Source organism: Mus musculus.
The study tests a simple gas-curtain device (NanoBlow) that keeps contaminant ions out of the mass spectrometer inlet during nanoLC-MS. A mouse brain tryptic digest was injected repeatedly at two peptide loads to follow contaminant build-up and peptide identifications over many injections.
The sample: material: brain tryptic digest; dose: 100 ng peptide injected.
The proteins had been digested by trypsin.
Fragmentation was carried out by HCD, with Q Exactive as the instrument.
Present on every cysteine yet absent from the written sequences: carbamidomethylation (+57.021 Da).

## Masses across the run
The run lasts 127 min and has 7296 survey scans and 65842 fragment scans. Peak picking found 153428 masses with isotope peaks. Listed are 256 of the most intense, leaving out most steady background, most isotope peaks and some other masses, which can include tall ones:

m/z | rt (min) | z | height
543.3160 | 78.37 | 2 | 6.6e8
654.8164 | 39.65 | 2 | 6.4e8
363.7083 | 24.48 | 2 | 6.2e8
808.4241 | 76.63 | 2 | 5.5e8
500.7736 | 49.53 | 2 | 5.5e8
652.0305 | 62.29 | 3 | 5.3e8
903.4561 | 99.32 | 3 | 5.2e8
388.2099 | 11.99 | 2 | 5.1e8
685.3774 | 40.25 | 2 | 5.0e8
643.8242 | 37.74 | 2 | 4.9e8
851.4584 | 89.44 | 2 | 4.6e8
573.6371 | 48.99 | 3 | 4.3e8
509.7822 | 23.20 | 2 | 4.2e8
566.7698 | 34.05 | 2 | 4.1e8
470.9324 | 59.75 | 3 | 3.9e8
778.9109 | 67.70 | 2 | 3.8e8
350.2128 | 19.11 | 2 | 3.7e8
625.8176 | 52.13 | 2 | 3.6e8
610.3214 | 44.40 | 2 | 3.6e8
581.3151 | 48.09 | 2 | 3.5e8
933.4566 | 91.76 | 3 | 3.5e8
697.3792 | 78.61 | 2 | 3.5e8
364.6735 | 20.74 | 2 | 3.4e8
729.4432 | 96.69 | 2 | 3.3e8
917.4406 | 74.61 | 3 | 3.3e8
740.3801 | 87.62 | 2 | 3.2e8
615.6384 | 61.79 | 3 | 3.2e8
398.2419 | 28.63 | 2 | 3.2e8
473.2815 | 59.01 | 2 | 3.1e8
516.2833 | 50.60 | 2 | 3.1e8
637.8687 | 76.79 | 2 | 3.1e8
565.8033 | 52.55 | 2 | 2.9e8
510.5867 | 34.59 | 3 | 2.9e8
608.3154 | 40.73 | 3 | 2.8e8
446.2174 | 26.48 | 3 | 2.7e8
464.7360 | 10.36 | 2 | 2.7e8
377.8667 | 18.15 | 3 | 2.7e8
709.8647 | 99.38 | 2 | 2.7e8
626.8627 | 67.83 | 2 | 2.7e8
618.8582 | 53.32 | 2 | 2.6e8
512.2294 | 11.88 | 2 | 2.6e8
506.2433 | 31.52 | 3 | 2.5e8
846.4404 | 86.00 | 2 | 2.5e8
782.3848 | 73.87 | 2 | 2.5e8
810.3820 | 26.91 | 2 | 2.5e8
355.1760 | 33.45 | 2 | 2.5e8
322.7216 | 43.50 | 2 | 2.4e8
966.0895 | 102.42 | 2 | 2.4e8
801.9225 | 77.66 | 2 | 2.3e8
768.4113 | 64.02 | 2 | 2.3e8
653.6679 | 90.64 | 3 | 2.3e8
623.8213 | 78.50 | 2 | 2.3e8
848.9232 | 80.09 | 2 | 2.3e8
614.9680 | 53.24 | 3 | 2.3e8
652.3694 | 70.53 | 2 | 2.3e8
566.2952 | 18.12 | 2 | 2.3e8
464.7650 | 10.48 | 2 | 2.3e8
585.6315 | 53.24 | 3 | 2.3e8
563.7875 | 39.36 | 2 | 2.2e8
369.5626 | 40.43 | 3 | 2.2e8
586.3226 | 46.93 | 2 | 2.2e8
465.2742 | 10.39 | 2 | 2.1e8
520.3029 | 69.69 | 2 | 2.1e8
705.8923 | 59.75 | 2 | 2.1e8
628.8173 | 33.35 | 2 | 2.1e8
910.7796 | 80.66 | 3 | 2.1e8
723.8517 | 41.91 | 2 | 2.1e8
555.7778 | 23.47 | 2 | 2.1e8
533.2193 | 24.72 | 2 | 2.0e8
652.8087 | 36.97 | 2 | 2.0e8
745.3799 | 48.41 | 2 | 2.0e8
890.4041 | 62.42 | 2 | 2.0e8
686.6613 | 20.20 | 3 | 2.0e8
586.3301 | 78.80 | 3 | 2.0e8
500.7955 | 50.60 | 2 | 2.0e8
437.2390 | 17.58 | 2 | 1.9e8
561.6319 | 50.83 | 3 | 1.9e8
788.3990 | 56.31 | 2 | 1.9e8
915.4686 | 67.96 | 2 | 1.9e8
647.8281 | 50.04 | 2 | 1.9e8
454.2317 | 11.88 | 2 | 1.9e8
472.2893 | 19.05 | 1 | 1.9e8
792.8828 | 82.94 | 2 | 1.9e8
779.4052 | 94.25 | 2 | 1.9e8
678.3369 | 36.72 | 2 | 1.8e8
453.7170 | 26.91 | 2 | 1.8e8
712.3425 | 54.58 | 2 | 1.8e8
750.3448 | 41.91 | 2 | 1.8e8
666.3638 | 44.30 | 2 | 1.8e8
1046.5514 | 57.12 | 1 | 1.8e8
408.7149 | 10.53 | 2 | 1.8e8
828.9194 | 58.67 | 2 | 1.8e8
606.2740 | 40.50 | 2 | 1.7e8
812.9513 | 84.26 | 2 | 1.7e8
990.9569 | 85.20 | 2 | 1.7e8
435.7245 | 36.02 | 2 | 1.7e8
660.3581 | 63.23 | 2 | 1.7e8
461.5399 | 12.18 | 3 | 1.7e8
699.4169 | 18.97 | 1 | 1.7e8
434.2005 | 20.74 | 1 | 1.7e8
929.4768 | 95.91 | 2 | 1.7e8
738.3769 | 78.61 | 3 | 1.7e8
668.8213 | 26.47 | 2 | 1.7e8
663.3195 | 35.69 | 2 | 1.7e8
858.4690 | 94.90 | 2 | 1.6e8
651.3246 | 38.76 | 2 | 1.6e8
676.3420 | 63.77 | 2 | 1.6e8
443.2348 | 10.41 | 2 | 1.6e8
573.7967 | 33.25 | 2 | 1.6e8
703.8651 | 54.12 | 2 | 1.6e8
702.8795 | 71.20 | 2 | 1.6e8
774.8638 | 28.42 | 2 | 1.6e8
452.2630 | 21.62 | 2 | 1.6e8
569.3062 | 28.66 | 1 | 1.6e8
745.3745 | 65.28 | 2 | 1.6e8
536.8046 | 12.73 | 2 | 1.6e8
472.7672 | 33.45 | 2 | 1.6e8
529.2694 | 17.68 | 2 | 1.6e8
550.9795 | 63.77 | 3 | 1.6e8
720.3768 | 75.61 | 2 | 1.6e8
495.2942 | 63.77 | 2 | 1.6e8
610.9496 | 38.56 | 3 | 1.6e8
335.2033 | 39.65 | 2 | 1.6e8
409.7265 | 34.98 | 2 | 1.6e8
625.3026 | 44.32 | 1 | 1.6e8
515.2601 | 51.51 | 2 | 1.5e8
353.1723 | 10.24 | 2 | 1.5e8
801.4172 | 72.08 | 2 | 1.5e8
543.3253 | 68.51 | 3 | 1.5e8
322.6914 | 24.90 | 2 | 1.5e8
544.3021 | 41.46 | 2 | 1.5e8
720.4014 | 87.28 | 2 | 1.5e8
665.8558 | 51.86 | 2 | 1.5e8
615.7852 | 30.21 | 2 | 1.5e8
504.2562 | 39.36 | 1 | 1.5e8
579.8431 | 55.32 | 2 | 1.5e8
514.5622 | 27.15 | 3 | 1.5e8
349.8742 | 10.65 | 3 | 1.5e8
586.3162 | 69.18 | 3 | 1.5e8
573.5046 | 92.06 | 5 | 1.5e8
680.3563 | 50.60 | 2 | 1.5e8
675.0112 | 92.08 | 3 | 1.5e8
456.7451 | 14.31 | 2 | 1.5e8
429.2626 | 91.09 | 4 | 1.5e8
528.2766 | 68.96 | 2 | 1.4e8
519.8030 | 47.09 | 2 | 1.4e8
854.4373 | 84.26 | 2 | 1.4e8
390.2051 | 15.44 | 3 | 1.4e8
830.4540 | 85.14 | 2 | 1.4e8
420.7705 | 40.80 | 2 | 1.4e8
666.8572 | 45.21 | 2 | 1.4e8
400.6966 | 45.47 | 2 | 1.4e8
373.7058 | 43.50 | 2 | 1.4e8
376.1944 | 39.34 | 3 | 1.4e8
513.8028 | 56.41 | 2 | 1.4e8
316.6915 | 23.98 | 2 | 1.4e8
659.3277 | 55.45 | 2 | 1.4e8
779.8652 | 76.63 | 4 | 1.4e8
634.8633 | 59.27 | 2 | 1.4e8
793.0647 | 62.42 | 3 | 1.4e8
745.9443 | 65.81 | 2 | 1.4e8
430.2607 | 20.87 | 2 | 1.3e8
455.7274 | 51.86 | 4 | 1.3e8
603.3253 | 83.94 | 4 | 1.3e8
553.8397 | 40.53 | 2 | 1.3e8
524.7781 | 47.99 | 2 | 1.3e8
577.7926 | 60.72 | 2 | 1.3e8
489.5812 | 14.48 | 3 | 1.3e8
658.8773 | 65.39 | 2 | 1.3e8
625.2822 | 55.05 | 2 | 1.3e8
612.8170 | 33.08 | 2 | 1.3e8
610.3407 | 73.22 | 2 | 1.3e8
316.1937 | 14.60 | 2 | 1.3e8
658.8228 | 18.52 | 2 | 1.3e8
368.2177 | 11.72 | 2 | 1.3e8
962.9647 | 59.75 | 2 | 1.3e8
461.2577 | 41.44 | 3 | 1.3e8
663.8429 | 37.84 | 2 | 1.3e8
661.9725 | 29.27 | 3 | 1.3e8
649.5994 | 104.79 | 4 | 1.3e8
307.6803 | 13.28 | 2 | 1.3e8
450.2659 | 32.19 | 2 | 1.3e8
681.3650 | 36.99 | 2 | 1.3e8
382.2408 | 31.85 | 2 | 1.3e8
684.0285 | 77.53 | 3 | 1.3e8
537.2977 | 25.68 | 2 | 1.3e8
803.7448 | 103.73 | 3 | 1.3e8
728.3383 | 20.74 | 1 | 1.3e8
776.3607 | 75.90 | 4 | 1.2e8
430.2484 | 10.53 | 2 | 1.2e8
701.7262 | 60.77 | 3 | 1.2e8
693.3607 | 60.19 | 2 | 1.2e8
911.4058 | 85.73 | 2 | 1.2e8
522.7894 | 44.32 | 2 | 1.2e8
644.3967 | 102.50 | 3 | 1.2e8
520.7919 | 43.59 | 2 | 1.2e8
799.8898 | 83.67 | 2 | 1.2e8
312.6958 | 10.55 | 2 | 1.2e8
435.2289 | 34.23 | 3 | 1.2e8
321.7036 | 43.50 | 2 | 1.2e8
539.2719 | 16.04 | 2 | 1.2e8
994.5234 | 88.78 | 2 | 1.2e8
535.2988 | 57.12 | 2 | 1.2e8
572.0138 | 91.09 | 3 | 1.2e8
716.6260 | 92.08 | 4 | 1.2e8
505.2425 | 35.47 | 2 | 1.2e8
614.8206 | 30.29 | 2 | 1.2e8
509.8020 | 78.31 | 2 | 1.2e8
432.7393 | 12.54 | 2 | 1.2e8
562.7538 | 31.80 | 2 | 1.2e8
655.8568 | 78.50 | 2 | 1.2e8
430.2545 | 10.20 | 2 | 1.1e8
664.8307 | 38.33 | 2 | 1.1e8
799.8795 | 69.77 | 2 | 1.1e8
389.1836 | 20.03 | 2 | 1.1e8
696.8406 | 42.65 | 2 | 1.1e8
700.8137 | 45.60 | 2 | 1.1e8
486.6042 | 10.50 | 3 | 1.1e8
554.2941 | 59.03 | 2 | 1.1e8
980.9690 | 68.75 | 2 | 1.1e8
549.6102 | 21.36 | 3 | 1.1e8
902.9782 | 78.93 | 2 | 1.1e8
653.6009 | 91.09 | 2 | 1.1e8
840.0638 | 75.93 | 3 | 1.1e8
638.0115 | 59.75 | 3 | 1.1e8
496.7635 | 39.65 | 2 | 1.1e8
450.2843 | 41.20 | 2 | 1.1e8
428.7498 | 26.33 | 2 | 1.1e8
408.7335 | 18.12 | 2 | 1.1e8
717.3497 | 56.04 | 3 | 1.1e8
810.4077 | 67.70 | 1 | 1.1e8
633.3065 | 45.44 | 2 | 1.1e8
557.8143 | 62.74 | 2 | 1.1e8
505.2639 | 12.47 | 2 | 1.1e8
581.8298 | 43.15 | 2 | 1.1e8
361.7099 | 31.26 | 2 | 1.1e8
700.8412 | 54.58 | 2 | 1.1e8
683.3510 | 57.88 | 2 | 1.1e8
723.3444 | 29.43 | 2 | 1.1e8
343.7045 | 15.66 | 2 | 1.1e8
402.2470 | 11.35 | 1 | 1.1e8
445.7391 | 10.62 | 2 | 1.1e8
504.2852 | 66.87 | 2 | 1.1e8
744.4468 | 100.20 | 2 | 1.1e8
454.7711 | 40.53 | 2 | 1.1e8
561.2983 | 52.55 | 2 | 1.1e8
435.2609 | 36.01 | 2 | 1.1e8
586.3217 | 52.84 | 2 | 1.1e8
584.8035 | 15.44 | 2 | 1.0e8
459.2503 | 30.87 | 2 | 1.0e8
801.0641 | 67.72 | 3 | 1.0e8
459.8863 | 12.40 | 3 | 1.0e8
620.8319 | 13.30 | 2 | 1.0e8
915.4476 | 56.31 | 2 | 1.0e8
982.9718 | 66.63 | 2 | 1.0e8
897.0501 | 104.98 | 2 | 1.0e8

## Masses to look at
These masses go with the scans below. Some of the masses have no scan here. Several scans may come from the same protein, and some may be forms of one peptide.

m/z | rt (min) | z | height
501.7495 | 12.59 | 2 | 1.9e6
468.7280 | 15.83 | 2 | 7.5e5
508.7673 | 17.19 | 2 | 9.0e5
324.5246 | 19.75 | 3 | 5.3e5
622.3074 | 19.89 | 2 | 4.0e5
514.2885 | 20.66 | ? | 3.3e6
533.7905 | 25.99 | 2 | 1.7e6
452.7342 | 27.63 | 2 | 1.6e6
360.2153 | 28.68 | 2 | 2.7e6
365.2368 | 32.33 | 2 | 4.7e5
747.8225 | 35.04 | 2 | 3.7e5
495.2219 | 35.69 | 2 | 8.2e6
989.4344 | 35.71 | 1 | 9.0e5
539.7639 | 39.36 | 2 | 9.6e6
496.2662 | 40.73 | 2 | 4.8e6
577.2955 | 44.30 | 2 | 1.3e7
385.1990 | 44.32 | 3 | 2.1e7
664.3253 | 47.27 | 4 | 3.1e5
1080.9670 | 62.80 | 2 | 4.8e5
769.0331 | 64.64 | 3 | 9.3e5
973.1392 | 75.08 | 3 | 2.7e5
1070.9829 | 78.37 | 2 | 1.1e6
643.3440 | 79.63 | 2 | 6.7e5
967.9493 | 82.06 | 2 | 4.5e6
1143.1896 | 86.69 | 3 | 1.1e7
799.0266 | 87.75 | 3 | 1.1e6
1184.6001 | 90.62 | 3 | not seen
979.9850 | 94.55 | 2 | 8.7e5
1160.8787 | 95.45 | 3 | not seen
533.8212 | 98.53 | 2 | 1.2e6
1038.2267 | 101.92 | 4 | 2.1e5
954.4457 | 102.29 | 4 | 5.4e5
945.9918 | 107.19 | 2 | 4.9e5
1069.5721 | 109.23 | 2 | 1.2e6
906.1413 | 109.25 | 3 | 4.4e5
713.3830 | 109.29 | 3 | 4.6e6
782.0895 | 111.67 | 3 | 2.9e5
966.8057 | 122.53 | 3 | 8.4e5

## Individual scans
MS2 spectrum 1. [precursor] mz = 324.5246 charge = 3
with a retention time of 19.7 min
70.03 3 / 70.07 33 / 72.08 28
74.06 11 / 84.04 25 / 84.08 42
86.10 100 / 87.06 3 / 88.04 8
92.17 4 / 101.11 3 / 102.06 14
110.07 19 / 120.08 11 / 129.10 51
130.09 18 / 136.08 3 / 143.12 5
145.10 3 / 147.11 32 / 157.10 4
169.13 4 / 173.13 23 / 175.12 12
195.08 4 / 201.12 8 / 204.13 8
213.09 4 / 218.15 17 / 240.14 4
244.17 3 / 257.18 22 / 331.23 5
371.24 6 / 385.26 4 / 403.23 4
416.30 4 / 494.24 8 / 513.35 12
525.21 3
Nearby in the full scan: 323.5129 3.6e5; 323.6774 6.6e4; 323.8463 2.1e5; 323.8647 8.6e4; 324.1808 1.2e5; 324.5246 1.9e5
Candidates, best first: {"EETVPLRK": "80%"}
Fragment assignments:
immonium P	70.07
immonium V	72.08
y1++	74.06
immonium E-H2O	84.04
immonium K-NH3	84.08
immonium L/I	86.10
immonium K	101.11
a1	102.06
y1-H2O	129.10
y1-NH3	130.09
y1	147.11
int(TV-CO)	173.13
int(TV)	201.12
y4++	257.18
y3	416.30
y4	513.35

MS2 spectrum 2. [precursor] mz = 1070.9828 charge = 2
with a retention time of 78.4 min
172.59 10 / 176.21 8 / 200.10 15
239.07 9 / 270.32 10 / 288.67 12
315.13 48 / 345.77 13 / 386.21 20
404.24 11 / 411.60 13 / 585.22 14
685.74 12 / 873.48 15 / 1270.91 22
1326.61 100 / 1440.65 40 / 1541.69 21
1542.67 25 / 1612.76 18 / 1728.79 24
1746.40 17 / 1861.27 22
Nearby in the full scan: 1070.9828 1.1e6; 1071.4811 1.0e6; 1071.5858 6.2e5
Candidates, best first: {"AQDVDATNPNYEIMCMIR": "90%"}
Fragment assignments:
b2	200.10
b3	315.13
y10	1326.61
y11	1440.65
y12	1541.69

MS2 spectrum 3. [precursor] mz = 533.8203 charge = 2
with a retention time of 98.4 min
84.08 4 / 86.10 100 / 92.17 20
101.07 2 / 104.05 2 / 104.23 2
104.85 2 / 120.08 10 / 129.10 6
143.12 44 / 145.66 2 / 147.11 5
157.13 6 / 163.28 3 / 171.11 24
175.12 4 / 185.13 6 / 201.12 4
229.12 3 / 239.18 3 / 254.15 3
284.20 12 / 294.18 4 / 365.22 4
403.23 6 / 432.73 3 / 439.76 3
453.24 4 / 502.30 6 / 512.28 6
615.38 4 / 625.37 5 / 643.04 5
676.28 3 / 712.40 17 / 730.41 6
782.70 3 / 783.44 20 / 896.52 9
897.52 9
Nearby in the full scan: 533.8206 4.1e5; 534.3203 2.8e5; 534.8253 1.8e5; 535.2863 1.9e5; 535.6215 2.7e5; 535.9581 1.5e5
Candidates, best first: {"GLLASLFAFK": "99%"}
Fragment assignments:
immonium K-NH3	84.08
immonium L/I	86.10
immonium F	120.08
y1-H2O	129.10
a2	143.12
y1	147.11
int(LA-CO)	157.13
b2	171.11
int(LA)	185.13
int(SL)	201.12
b3	284.20
y2	294.18
y3	365.22
y8-H2O++	439.76
y4	512.28
y5	625.37
y6	712.40
y7	783.44
y8	896.52
y8 isotope	897.52

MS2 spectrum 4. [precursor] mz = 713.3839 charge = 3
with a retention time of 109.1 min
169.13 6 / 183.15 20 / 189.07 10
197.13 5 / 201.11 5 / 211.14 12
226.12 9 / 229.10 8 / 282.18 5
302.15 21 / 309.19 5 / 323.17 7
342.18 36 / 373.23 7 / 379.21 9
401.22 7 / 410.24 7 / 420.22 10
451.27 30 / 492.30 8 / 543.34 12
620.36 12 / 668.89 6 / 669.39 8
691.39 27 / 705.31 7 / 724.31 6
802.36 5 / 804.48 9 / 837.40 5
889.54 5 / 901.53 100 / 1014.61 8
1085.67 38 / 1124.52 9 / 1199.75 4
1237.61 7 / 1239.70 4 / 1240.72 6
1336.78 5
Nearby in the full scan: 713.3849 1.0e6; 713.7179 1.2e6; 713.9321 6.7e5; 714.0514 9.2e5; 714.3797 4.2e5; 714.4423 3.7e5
Candidates, best first: {"MGLVSCGPPPQLPLAQIFGR": "99%"}
Fragment assignments:
int(LP-CO)	183.15
b2	189.07
int(LP)	211.14
int(PQ)	226.12
int(PLA)	282.18
b3	302.15
int(PPQ)	323.17
a4	373.23
y3	379.21
b4	401.22
int(PLAQ)	410.24
int(PPPQ)	420.22
y8++	451.27
y4	492.30
y5	620.36
y12++	668.89
y12++ isotope	669.39
y6	691.39
b7	705.31
b8	802.36
y7	804.48
y8	901.53
y9	1014.61
b11	1124.52
b12	1237.61
y12	1336.78

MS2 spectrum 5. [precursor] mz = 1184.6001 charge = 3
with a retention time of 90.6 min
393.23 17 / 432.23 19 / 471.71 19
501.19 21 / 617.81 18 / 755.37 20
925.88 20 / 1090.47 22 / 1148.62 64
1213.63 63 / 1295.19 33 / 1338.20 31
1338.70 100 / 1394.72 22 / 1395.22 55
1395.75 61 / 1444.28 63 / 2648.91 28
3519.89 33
Candidates, best first: {"GGQEEYVLSYEPVNQQEVNYTRPVIILGPMK via the M+1 peak": "30%"}
Fragment assignments:
y4	432.23
b5	501.19
y20++	1148.62
y23++	1338.20
y23++ isotope	1338.70
y24++	1394.72
y24++ isotope	1395.22
y25++	1444.28

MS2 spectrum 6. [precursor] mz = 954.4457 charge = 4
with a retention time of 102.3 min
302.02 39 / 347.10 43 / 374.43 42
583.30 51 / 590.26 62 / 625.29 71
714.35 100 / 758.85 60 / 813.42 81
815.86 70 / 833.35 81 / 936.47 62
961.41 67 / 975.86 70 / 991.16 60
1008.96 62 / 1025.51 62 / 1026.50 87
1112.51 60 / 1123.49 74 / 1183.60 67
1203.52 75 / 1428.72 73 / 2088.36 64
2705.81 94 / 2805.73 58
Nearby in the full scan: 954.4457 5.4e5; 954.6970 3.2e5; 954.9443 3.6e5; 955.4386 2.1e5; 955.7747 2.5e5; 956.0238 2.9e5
Candidates, best first: {"IMRPTDVPDTGLLCDLLWSDPDKDVQGWGENDR via the M+1 peak": "55%"}
Fragment assignments:
y5	590.26
b6	714.35
b7	813.42
y14++	815.86
y7	833.35
y8	961.41
y17++	1008.96
b9	1025.51
b11	1183.60

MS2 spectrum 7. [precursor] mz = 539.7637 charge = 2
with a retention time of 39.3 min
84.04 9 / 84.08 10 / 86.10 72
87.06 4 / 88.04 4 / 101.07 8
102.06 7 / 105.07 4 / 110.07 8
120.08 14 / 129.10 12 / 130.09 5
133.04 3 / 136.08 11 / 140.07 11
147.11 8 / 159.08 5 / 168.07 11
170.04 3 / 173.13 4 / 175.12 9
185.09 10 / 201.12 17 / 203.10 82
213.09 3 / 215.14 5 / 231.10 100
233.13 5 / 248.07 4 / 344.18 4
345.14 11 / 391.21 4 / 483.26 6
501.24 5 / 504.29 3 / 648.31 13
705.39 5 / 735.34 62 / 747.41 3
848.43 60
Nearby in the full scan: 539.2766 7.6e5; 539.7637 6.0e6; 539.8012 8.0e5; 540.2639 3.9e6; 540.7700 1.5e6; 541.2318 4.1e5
Candidates, best first: {"TELVEGESSK": "85%"}
Fragment assignments:
immonium E-H2O	84.04
immonium K-NH3	84.08
immonium L/I	86.10
immonium E	102.06
y1-H2O	129.10
y1-NH3	130.09
y1	147.11
a2	203.10
b2-H2O	213.09
b2	231.10
b3	344.18

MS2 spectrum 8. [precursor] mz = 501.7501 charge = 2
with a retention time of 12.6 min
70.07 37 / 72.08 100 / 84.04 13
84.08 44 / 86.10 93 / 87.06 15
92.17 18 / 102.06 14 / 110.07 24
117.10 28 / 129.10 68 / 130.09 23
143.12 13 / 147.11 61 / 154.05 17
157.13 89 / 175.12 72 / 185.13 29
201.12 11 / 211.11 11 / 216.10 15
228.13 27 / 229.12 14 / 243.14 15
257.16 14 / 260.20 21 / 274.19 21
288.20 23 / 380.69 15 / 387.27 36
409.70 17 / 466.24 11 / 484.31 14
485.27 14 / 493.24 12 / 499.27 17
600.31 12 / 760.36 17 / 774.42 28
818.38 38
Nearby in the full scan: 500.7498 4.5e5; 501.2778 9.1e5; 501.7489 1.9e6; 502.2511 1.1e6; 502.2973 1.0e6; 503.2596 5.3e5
Candidates, best first: {"ALSMTHGSAK": "90%"}
Fragment assignments:
immonium K-NH3	84.08
immonium L/I	86.10
immonium H	110.07
y1-H2O	129.10
y1-NH3	130.09
y1	147.11
a2	157.13
b2	185.13
y2-NH3	201.12
int(GSA)	216.10
y8++	409.70
y9++	466.24
precursor-NH3++	493.24
y5	499.27
y6	600.31
y8	818.38

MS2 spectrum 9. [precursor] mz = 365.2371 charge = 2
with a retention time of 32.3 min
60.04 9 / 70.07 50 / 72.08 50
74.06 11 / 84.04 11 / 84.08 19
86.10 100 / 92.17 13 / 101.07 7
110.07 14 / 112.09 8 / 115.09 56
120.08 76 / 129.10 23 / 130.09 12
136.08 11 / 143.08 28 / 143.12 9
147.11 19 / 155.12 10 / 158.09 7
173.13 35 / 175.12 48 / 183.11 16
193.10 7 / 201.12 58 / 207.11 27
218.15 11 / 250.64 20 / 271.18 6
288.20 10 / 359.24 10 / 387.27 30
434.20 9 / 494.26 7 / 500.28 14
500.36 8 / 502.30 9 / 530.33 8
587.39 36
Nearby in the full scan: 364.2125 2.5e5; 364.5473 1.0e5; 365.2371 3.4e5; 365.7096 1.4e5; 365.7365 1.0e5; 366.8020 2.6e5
Candidates, best first: {"AASIVLR": "99%"}
Fragment assignments:
immonium S	60.04
immonium V	72.08
immonium L/I	86.10
immonium R-NH3	112.09
a2	115.09
b2	143.08
y1-NH3	158.09
int(SI-CO)	173.13
y1	175.12
int(SI-H2O)	183.11
int(SI)	201.12
y2-NH3	271.18
y2	288.20
y3	387.27
y4	500.36
y5	587.39

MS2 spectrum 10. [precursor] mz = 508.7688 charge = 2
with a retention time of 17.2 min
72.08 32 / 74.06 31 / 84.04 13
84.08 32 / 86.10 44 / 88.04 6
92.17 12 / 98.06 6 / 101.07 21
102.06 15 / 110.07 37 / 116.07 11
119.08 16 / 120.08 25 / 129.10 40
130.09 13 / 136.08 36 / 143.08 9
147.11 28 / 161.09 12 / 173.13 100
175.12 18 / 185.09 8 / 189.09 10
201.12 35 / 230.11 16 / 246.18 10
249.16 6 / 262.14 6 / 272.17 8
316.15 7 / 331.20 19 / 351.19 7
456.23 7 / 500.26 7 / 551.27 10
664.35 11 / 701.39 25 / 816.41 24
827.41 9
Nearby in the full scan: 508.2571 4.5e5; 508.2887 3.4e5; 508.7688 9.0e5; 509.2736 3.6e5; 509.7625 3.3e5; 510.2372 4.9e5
Candidates, best first: {"TVDPTTAPSK": "90%"}
Fragment assignments:
immonium V	72.08
a1	74.06
immonium K-NH3	84.08
immonium D	88.04
y1-H2O	129.10
y1-NH3	130.09
y1	147.11
a2	173.13
int(PS)	185.09
b2	201.12
b3	316.15
y3	331.20
y7++	351.19
precursor-NH3++	500.26
y7	701.39
y8	816.41

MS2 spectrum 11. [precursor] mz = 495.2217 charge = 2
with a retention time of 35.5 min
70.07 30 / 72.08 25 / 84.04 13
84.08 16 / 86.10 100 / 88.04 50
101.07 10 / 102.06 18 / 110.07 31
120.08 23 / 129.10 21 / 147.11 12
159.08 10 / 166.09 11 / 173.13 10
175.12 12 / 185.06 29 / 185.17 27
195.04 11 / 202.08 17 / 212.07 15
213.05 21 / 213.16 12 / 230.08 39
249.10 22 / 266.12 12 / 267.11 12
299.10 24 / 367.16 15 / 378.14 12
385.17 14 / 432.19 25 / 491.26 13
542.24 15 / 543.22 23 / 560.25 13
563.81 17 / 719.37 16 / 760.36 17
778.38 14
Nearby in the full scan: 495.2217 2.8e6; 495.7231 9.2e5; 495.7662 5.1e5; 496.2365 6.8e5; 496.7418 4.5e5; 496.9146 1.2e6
Candidates, best first: {"DNSIQHEF": "95%"}
Fragment assignments:
immonium E-H2O	84.04
immonium L/I	86.10
a1	88.04
immonium Q	101.07
immonium E	102.06
immonium H	110.07
immonium F	120.08
y1	166.09
a2	202.08
b2-H2O	212.07
b2-NH3	213.05
b2	230.08
int(HE-H2O)	249.10
int(QH)	266.12
int(HE)	267.11
b3-H2O	299.10
y3	432.19
y4-H2O	542.24
y4-NH3	543.22
y4	560.25
y6	760.36

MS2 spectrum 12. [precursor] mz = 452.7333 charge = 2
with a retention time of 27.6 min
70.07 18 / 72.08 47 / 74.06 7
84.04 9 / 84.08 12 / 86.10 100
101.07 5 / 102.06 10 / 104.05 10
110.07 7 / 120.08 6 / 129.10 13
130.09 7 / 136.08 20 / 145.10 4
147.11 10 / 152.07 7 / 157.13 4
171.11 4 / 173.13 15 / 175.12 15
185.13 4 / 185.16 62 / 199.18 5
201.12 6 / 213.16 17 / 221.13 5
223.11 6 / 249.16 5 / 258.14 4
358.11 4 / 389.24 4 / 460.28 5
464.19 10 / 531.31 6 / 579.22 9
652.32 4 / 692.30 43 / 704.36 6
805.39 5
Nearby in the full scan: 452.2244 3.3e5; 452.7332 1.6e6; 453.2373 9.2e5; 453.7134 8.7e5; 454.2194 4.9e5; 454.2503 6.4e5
Candidates, best first: {"VILDCER": "99%"}
Fragment assignments:
immonium V	72.08
immonium E-H2O	84.04
immonium L/I	86.10
immonium E	102.06
y1	175.12
a2	185.16
b2	213.16
y3	464.19
y4	579.22
y5	692.30
y6	805.39

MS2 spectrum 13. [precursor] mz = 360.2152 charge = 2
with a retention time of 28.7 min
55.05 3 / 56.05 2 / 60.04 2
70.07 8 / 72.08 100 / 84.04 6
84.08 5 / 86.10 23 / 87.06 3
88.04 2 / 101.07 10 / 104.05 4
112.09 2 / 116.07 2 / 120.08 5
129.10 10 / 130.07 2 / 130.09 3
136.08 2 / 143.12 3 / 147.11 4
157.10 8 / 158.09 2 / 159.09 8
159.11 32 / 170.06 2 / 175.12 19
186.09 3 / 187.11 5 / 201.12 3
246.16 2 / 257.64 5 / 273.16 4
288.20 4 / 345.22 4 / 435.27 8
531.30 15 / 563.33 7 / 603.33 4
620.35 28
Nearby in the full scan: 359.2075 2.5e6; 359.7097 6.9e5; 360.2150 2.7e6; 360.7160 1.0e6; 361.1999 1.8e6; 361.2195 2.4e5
Candidates, best first: {"VAGGFLR": "80%", "VGAGFLR": "10%"}
Fragment assignments for the leading candidate:
immonium V	72.08
immonium L/I	86.10
immonium R-NH3	112.09
immonium F	120.08
a2	143.12
y1-NH3	158.09
y1	175.12
int(AGG)	186.09
y2	288.20
y3	435.27
y6-NH3	603.33
y6	620.35

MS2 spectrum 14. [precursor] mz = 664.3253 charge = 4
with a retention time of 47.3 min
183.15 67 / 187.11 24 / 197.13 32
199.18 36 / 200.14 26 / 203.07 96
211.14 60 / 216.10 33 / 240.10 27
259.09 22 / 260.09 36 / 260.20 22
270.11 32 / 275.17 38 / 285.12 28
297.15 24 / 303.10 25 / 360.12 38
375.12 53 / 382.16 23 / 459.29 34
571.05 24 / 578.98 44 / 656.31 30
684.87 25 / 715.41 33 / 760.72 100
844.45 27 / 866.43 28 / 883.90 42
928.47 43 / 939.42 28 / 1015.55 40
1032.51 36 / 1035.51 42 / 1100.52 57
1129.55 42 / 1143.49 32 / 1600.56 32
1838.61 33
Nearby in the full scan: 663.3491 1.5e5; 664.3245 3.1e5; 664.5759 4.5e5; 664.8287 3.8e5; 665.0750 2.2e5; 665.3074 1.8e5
Candidates, best first: {"SDGDPIVDPEKDKEPTEGQEEVLK": "90%"}
Fragment assignments:
b2	203.07
b3	260.09
y2	260.20
int(GDP)	270.11
b4	375.12
y20+++	760.72
y16++	928.47
y9	1032.51
y18++	1035.51
y10	1129.55

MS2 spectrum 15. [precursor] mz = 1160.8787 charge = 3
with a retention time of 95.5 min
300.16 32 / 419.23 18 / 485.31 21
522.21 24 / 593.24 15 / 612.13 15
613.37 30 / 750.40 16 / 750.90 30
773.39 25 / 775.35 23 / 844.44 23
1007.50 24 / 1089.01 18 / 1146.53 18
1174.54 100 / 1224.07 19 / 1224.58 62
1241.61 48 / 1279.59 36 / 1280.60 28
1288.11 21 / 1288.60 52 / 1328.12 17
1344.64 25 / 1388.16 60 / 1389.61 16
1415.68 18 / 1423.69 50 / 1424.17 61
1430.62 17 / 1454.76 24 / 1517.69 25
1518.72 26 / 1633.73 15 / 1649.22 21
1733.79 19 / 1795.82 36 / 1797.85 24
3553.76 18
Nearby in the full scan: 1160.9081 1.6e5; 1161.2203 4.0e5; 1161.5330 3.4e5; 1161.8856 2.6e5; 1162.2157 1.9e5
Candidates, best first: {"IADFGMASLQVGDSLLETSCGSPHYACPEVIR": "90%"}
Fragment assignments:
b3	300.16
y5	613.37
y6	773.39
b8-H2O	775.35
y7	844.44
y8	1007.50
y21++	1174.54
y22++	1224.07
y10-NH3	1224.58
y10	1241.61
y23-NH3++	1279.59
y23++	1288.11
b13-NH3	1288.60
y24++	1344.64
y25++	1388.16
y26++	1423.69
y28++	1517.69
y15	1733.79

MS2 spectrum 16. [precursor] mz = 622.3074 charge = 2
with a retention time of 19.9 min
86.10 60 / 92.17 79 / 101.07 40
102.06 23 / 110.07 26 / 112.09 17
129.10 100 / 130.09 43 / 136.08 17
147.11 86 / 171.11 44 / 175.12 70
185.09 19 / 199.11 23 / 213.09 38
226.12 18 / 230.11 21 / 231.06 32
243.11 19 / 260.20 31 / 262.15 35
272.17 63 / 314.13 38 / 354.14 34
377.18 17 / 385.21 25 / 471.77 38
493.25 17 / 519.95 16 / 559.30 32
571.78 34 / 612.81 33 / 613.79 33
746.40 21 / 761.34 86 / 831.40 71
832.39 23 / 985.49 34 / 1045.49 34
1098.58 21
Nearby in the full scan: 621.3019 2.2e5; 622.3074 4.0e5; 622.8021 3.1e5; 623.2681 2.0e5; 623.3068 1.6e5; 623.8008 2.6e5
Candidates, best first: {"TPDVTQNSEPR": "99%"}
Fragment assignments:
immonium Q	101.07
immonium E	102.06
immonium R-NH3	112.09
a2	171.11
y1	175.12
b2	199.11
y2	272.17
b3	314.13
y10++	571.78
precursor-NH3++	613.79
y7	831.40
y9	1045.49

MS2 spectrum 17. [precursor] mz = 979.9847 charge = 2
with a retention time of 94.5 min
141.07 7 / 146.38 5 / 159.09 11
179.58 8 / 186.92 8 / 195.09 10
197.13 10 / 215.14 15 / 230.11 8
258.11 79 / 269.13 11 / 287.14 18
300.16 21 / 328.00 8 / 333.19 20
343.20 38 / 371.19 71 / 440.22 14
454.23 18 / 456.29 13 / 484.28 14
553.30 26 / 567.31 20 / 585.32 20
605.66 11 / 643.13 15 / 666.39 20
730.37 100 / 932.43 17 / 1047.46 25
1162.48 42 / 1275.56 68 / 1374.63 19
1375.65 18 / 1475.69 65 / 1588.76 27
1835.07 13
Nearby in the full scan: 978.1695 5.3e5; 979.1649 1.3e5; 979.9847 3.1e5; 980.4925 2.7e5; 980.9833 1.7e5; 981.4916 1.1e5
Candidates, best first: {"AGEIITVLDDSDPNWWK": "99%"}
Fragment assignments:
immonium W	159.09
int(IT-H2O)	197.13
int(IT)	215.14
a3	230.11
b3	258.11
int(GEI)	300.16
y2	333.19
a4	343.20
b4	371.19
b5	484.28
b6-H2O	567.31
b6	585.32
b7-H2O	666.39
y5	730.37
y7	932.43
y8	1047.46
y9	1162.48
y10	1275.56
y11	1374.63
y12	1475.69
y13	1588.76

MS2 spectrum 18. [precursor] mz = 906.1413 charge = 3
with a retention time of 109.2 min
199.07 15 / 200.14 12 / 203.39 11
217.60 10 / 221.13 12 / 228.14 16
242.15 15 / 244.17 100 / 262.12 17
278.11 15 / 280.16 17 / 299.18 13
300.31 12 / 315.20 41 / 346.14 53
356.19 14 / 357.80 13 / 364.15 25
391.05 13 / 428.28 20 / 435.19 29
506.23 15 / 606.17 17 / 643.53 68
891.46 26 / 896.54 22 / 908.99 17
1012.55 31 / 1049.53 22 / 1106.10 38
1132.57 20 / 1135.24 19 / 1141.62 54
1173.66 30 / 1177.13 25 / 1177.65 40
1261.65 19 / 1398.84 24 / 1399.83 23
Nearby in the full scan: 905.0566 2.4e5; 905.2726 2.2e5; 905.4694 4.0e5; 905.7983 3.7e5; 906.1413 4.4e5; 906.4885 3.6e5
Candidates, best first: {"DTFAATASQLHSN(deam)VVNYVQQILAPK": "65%", "DTFAATASQ(deam)LHSNVVNYVQQILAPK": "20%"}
Fragment assignments for the leading candidate:
b2-H2O	199.07
int(VQ-CO)	200.14
int(VQ)	228.14
int(QL)	242.15
y2	244.17
int(NY)	278.11
y3	315.20
b3-H2O	346.14
int(VQQ)	356.19
b3	364.15
y4	428.28
b4	435.19
b5	506.23
y20++	1106.10
y21++	1141.62
y10	1173.66
y22++	1177.13

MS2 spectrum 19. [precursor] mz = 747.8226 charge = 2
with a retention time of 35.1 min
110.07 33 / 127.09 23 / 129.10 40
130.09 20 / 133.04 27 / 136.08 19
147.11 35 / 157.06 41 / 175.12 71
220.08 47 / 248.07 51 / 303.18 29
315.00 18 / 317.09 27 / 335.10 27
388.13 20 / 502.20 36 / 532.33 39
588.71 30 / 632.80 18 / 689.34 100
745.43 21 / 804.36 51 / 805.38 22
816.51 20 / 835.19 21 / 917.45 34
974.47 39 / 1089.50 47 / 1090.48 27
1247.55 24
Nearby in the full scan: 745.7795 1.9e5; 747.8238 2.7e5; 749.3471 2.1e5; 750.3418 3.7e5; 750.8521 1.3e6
Candidates, best first: {"CSSADGLDGPTMGAR": "99%"}
Fragment assignments:
a1	133.04
y1	175.12
a2	220.08
b2	248.07
y3	303.18
b3-H2O	317.09
b3	335.10
b4-H2O	388.13
y7	689.34
y8	804.36
y9	917.45
y10	974.47
y11	1089.50
y13	1247.55

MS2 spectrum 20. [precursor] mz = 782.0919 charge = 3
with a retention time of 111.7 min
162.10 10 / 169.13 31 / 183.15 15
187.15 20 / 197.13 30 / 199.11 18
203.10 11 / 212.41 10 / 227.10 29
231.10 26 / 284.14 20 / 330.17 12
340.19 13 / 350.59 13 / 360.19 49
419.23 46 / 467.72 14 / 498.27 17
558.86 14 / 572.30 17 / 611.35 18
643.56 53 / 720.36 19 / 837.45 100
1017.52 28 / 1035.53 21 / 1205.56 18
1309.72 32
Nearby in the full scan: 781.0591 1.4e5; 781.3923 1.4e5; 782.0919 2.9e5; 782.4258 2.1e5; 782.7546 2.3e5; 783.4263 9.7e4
Candidates, best first: {"TEVLNYTTIPVYLPEITIGAH": "90%"}
Fragment assignments:
int(PV-CO)	169.13
int(PV)	197.13
int(PE-CO)	199.11
a2	203.10
int(PE)	227.10
b2	231.10
y3	284.14
b3	330.17
int(LPE)	340.19
int(PVY)	360.19
y8++	419.23
y5	498.27
y6	611.35
b6	720.36
y8	837.45
b9-H2O	1017.52
b9	1035.53
y12	1309.72

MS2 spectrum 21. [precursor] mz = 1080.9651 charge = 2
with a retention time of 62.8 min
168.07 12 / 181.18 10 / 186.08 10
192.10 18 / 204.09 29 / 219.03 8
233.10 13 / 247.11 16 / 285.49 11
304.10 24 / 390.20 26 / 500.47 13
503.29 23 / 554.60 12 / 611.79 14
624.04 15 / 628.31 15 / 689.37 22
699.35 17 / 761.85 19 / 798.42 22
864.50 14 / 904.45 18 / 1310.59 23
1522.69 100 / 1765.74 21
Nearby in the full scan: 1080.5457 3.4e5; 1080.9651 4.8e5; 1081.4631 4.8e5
Candidates, best first: {"YTMGDAPDYDQSQWLNEK": "90%"}
Fragment assignments:
int(TM)	233.10
b2-H2O	247.11
int(MGD)	304.10
y3	390.20
y4	503.29
y5	689.37
y12++	761.85
y7	904.45
y10	1310.59
y12	1522.69
y15	1765.74

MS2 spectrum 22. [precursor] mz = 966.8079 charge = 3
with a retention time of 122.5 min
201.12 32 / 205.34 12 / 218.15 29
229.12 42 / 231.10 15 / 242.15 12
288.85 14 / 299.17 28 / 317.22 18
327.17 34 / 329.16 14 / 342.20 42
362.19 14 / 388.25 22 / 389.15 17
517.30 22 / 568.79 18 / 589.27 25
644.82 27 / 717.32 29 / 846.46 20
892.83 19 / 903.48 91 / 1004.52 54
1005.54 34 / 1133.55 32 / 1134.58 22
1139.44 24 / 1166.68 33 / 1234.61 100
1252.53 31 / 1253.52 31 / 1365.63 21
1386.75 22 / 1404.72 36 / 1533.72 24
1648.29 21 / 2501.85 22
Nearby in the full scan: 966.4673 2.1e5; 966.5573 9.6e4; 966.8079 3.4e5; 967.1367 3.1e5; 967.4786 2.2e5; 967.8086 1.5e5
Candidates, best first: unidentified

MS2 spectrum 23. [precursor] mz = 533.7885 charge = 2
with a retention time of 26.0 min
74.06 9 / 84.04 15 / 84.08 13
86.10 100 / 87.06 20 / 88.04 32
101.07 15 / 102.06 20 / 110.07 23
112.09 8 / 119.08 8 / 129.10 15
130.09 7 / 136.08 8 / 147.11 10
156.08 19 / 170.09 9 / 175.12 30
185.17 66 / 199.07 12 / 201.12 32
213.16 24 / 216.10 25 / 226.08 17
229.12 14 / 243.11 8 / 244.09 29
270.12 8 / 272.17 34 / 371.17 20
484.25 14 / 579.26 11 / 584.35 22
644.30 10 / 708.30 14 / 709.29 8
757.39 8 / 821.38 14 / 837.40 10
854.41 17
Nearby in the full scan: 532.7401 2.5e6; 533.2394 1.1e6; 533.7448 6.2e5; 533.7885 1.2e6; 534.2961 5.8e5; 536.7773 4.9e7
Candidates, best first: {"VLNQQLTNH": "99%"}
Fragment assignments:
immonium T	74.06
immonium Q-NH3	84.04
immonium L/I	86.10
immonium N	87.06
immonium Q	101.07
immonium H	110.07
y1	156.08
a2	185.17
b2	213.16
y2	270.12
y3	371.17
y4	484.25
y7	854.41

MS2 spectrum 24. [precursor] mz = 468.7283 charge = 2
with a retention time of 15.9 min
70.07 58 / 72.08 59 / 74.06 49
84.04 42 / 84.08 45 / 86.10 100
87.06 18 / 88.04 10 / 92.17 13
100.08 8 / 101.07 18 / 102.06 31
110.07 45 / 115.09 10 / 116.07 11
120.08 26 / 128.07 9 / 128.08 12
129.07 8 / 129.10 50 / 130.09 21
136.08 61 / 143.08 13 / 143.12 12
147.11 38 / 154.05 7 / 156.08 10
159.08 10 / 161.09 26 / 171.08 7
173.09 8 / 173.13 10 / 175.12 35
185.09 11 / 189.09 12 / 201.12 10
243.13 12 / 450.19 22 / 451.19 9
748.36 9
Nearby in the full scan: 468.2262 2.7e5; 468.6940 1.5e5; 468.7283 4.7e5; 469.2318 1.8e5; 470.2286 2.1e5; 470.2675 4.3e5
Candidates, best first: {"TSNMENIK": "90%"}
Fragment assignments:
a1	74.06
immonium E-H2O	84.04
immonium K-NH3	84.08
immonium L/I	86.10
immonium N	87.06
immonium E	102.06
y1-H2O	129.10
y1-NH3	130.09
y1	147.11
a2	161.09
b2-H2O	171.08
b2	189.09
y6	748.36

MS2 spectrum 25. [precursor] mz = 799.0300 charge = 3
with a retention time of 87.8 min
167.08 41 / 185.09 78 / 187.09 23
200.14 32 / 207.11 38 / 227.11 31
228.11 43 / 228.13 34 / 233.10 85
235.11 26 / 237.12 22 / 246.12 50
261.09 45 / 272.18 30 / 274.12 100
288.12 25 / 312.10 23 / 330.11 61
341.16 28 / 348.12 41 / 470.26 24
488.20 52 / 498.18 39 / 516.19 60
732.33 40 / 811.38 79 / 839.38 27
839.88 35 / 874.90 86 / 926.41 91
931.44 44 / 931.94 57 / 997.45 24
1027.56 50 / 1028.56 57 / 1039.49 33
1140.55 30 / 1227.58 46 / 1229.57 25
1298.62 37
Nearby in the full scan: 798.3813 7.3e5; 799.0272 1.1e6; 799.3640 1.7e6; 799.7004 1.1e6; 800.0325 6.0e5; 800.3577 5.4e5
Candidates, best first: {"EMSWIADTYASTIGHYDINAH": "99%"}
Fragment assignments:
int(IN-CO)	200.14
int(YA-CO)	207.11
y2	227.11
int(IN)	228.13
a2	233.10
int(YA)	235.11
int(SW-CO)	246.12
b2	261.09
int(SW)	274.12
int(ADT)	288.12
b3-H2O	330.11
y3	341.16
b3	348.12
b4-H2O	516.19
y6	732.33
y15++	839.38
y15++ isotope	839.88
y16++	874.90
y8	926.41
y17++	931.44
y17++ isotope	931.94
y9	1039.49
y10	1140.55
y11	1227.58
y12	1298.62

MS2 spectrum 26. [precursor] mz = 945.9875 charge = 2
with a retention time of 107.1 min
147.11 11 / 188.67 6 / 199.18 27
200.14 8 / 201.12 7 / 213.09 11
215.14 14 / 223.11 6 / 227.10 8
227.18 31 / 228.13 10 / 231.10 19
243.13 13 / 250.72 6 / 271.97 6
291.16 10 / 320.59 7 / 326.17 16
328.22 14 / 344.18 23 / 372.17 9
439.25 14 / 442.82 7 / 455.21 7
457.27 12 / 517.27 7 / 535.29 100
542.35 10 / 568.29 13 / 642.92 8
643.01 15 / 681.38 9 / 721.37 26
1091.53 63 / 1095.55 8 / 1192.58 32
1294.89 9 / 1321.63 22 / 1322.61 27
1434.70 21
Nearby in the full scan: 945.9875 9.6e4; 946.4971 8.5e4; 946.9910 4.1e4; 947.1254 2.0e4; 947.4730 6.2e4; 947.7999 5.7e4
Candidates, best first: {"LLTELETPSWWPFGSK": "99%"}
Fragment assignments:
y1	147.11
a2	199.18
int(TE-H2O)	213.09
int(LT)	215.14
b2	227.18
int(TE)	231.10
int(EL)	243.13
y3	291.16
int(LTE-H2O)	326.17
b3	328.22
int(LTE)	344.18
int(ELE)	372.17
b4-H2O	439.25
b4	457.27
y5-H2O	517.27
y5	535.29
b6-H2O	681.38
y6	721.37
y9	1091.53
y10	1192.58
y11	1321.63
y12	1434.70

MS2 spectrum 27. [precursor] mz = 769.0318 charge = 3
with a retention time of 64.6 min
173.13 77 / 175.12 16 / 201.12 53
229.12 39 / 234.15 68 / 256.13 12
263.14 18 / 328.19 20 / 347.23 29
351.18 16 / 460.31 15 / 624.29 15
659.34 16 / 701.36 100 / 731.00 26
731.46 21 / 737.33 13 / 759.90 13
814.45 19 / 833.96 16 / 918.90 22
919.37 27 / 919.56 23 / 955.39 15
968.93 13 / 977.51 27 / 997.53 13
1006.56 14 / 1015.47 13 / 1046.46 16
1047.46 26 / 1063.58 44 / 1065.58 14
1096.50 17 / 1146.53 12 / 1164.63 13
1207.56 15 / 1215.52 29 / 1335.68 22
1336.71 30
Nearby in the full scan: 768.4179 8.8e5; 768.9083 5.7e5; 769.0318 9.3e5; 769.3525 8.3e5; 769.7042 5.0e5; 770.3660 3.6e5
Candidates, best first: {"HSSATESADSIEIYIPEAQTR": "90%"}
Fragment assignments:
y1	175.12
y6++	351.18
y6	701.36
b14-H2O++	737.33
y8	977.51
b19++	1015.47
b12	1215.52

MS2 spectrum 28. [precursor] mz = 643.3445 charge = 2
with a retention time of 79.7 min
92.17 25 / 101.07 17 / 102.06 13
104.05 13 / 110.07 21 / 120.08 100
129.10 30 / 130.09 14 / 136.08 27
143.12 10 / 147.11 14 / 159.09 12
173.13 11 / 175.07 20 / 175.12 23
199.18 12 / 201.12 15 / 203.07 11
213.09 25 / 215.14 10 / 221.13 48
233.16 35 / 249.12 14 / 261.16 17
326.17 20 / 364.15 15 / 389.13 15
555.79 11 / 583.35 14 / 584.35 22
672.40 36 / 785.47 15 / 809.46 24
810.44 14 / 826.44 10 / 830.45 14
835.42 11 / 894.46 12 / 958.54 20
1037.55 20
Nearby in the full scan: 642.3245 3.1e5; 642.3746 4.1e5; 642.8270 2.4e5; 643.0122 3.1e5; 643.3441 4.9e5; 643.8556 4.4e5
Candidates, best first: {"TFDLTAVSYLR": "99%"}
Fragment assignments:
immonium F	120.08
immonium Y	136.08
y1	175.12
a2	221.13
b2	249.12
b3	364.15
y7	809.46
b8	835.42

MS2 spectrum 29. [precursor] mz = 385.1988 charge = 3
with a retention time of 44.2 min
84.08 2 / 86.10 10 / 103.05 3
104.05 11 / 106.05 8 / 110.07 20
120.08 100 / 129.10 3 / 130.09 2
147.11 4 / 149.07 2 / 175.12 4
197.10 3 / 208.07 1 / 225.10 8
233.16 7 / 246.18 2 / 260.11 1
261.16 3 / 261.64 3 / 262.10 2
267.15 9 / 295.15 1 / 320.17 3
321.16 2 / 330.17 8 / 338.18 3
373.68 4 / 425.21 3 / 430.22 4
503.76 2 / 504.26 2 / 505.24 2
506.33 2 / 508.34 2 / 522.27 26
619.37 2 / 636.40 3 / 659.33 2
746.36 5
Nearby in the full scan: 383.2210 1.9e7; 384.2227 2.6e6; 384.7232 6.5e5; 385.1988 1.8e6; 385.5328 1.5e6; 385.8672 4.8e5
Candidates, best first: {"FFLSHPSYR": "99%"}
Fragment assignments:
immonium L/I	86.10
immonium H	110.07
immonium F	120.08
y1	175.12
int(SH-CO)	197.10
int(SH)	225.10
int(FL-CO)	233.16
int(FL)	261.16
y4++	261.64
a2	267.15
b2	295.15
y2-H2O	320.17
y2-NH3	321.16
y5++	330.17
y2	338.18
y6++	373.68
y3	425.21
y7++	430.22
y8++	503.76
y4-H2O	504.26
y4-NH3	505.24
y4	522.27
y5	659.33
y6	746.36

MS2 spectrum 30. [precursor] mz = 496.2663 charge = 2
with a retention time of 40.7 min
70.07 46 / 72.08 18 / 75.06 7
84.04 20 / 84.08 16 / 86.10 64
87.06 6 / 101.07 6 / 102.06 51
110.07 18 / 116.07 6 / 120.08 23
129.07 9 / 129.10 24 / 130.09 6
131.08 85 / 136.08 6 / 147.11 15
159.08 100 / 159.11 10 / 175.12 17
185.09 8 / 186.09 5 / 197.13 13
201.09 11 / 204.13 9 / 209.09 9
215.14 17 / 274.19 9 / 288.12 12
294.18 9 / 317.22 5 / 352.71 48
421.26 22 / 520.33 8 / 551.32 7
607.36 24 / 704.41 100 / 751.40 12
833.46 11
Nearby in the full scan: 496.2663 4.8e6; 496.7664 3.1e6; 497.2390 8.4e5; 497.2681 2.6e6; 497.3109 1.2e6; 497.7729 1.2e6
Candidates, best first: {"SAEPSVFVR": "99%"}
Fragment assignments:
immonium P	70.07
immonium V	72.08
immonium E-H2O	84.04
immonium E	102.06
immonium F	120.08
a2	131.08
b2	159.08
y1	175.12
int(PS)	185.09
int(AE)	201.09
y2	274.19
b3	288.12
y6++	352.71
y3	421.26
y4	520.33
y5	607.36
y6	704.41
y7	833.46

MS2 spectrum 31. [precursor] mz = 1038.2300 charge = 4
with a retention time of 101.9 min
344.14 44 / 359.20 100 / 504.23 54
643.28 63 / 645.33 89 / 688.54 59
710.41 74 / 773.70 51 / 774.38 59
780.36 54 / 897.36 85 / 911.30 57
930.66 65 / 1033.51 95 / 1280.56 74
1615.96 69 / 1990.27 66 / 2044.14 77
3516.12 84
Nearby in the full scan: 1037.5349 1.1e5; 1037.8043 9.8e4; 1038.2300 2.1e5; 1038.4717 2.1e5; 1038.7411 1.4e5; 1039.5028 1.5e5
Candidates, best first: {"M(ox)YTDIQEPMLNAAQEQFGGNPFASLVSSSSSAEGTQPSR via the M+1 peak": "35%", "M(ox)YTDIQEPMLN(deam)AAQEQFGGNPFASLVSSSSSAEGTQPSR": "10%", "M(ox)YTDIQEPMLNAAQEQFGGN(deam)PFASLVSSSSSAEGTQPSR": "5%"}
Fragment assignments for the leading candidate:
y3	359.20
y6	645.33
y7	774.38
b7	897.36
y21++	1033.51
y13	1280.56

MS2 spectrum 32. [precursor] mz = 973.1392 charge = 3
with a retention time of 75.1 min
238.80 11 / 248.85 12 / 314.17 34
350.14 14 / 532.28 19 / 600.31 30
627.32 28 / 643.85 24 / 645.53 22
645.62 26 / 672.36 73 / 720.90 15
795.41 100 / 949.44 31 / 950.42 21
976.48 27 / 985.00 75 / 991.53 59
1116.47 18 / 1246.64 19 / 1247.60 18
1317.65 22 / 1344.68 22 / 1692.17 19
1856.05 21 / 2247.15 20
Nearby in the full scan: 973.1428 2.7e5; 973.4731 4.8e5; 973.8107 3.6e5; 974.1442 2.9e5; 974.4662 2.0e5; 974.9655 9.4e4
Candidates, best first: {"EGYPLPYEPPATDGSPGPTPVPAPGPGSGR": "60%"}
Fragment assignments:
y7++	314.17
b3	350.14
int(PLPYE)	600.31
y7	627.32
y15++	672.36
y9	795.41
b8	949.44
y22-NH3++	976.48
y22++	985.00
y11	991.53
y14	1246.64

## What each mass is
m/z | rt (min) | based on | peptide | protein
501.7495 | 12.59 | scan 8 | ALSMTHGSAK | Slc20a2
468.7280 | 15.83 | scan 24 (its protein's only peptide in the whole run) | TSNMENIK | Hnmt (rests on one peptide)
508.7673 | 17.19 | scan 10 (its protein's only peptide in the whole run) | TVDPTTAPSK | Acp6 (rests on one peptide)
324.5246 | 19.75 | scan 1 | EETVPLRK (uncertain) | Psmb1, if the peptide is right
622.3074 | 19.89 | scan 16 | TPDVTQNSEPR | Homer1
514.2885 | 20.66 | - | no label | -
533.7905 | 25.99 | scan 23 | VLNQQLTNH | Dnm1 (or a close relative)
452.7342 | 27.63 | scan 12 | VILDCER | Gria2
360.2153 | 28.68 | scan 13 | VAGGFLR (uncertain) | L2hgdh, if the peptide is right
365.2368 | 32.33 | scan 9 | AASIVLR | Rapgef4
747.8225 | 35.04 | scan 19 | CSSADGLDGPTMGAR | Dlgap3
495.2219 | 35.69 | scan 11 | DNSIQHEF | Thy1
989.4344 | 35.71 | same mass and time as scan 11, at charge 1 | DNSIQHEF | Thy1
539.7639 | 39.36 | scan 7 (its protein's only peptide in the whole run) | TELVEGESSK | Uncharacterized protein (Q8C9Q2) (rests on one peptide)
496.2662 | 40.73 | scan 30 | SAEPSVFVR | Gria2 (or a close relative)
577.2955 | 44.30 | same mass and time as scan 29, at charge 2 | FFLSHPSYR | Dnm1
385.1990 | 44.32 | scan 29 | FFLSHPSYR | Dnm1
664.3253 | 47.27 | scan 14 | SDGDPIVDPEKDKEPTEGQEEVLK | Smarcc2
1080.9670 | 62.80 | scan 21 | YTMGDAPDYDQSQWLNEK | Gstm7
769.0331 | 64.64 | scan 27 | HSSATESADSIEIYIPEAQTR | Dlgap3
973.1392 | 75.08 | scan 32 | EGYPLPYEPPATDGSPGPTPVPAPGPGSGR (uncertain) | Dlgap3, if the peptide is right
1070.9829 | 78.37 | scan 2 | AQDVDATNPNYEIMCMIR | Kif2a
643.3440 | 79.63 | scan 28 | TFDLTAVSYLR | Vps13c
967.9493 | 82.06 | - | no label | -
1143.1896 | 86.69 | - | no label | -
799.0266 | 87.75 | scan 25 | EMSWIADTYASTIGHYDINAH | Glud1
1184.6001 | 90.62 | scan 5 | GGQEEYVLSYEPVNQQEVNYTRPVIILGPMK via the M+1 peak (only a guess) | a variant or close relative of Dlg1, if the peptide is right
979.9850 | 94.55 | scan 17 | AGEIITVLDDSDPNWWK | Stam
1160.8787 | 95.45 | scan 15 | IADFGMASLQVGDSLLETSCGSPHYACPEVIR | Brsk2
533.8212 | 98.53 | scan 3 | GLLASLFAFK | C2cd2l
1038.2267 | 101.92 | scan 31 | M(ox)YTDIQEPMLNAAQEQFGGNPFASLVSSSSSAEGTQPSR via the M+1 peak (only a guess) | Ubqln1, if the peptide is right
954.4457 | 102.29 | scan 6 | IMRPTDVPDTGLLCDLLWSDPDKDVQGWGENDR via the M+1 peak (uncertain) | Ppp1cb, if the peptide is right
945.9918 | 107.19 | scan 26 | LLTELETPSWWPFGSK | Snap47
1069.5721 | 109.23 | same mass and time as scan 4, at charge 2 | MGLVSCGPPPQLPLAQIFGR | Bcan
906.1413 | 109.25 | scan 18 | DTFAATASQLHSN(deam)VVNYVQQILAPK (site uncertain) | Rnpep
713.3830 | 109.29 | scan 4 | MGLVSCGPPPQLPLAQIFGR | Bcan
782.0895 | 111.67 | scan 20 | TEVLNYTTIPVYLPEITIGAH | Ndufa10
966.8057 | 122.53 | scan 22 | no label | -

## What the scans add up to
- Scans 12 and 30: 2 peptides of Glutamate receptor 2 (Gria2, P23819). These scans cover residues 207-213 and 697-705 of its 883 residues. 1 of the peptides could also come from a close relative.
- Scans 19 and 27: 2 peptides of Disks large-associated protein 3 (Dlgap3, Q6PFD5). These scans cover residues 577-591 and 956-976 of its 977 residues. Scan 32 may belong here too.
- Scans 23 and 29: 2 peptides of Dynamin-1 (Dnm1, P39053). These scans cover residues 258-266 and 280-288 of its 867 residues. 1 of the peptides could also come from a close relative.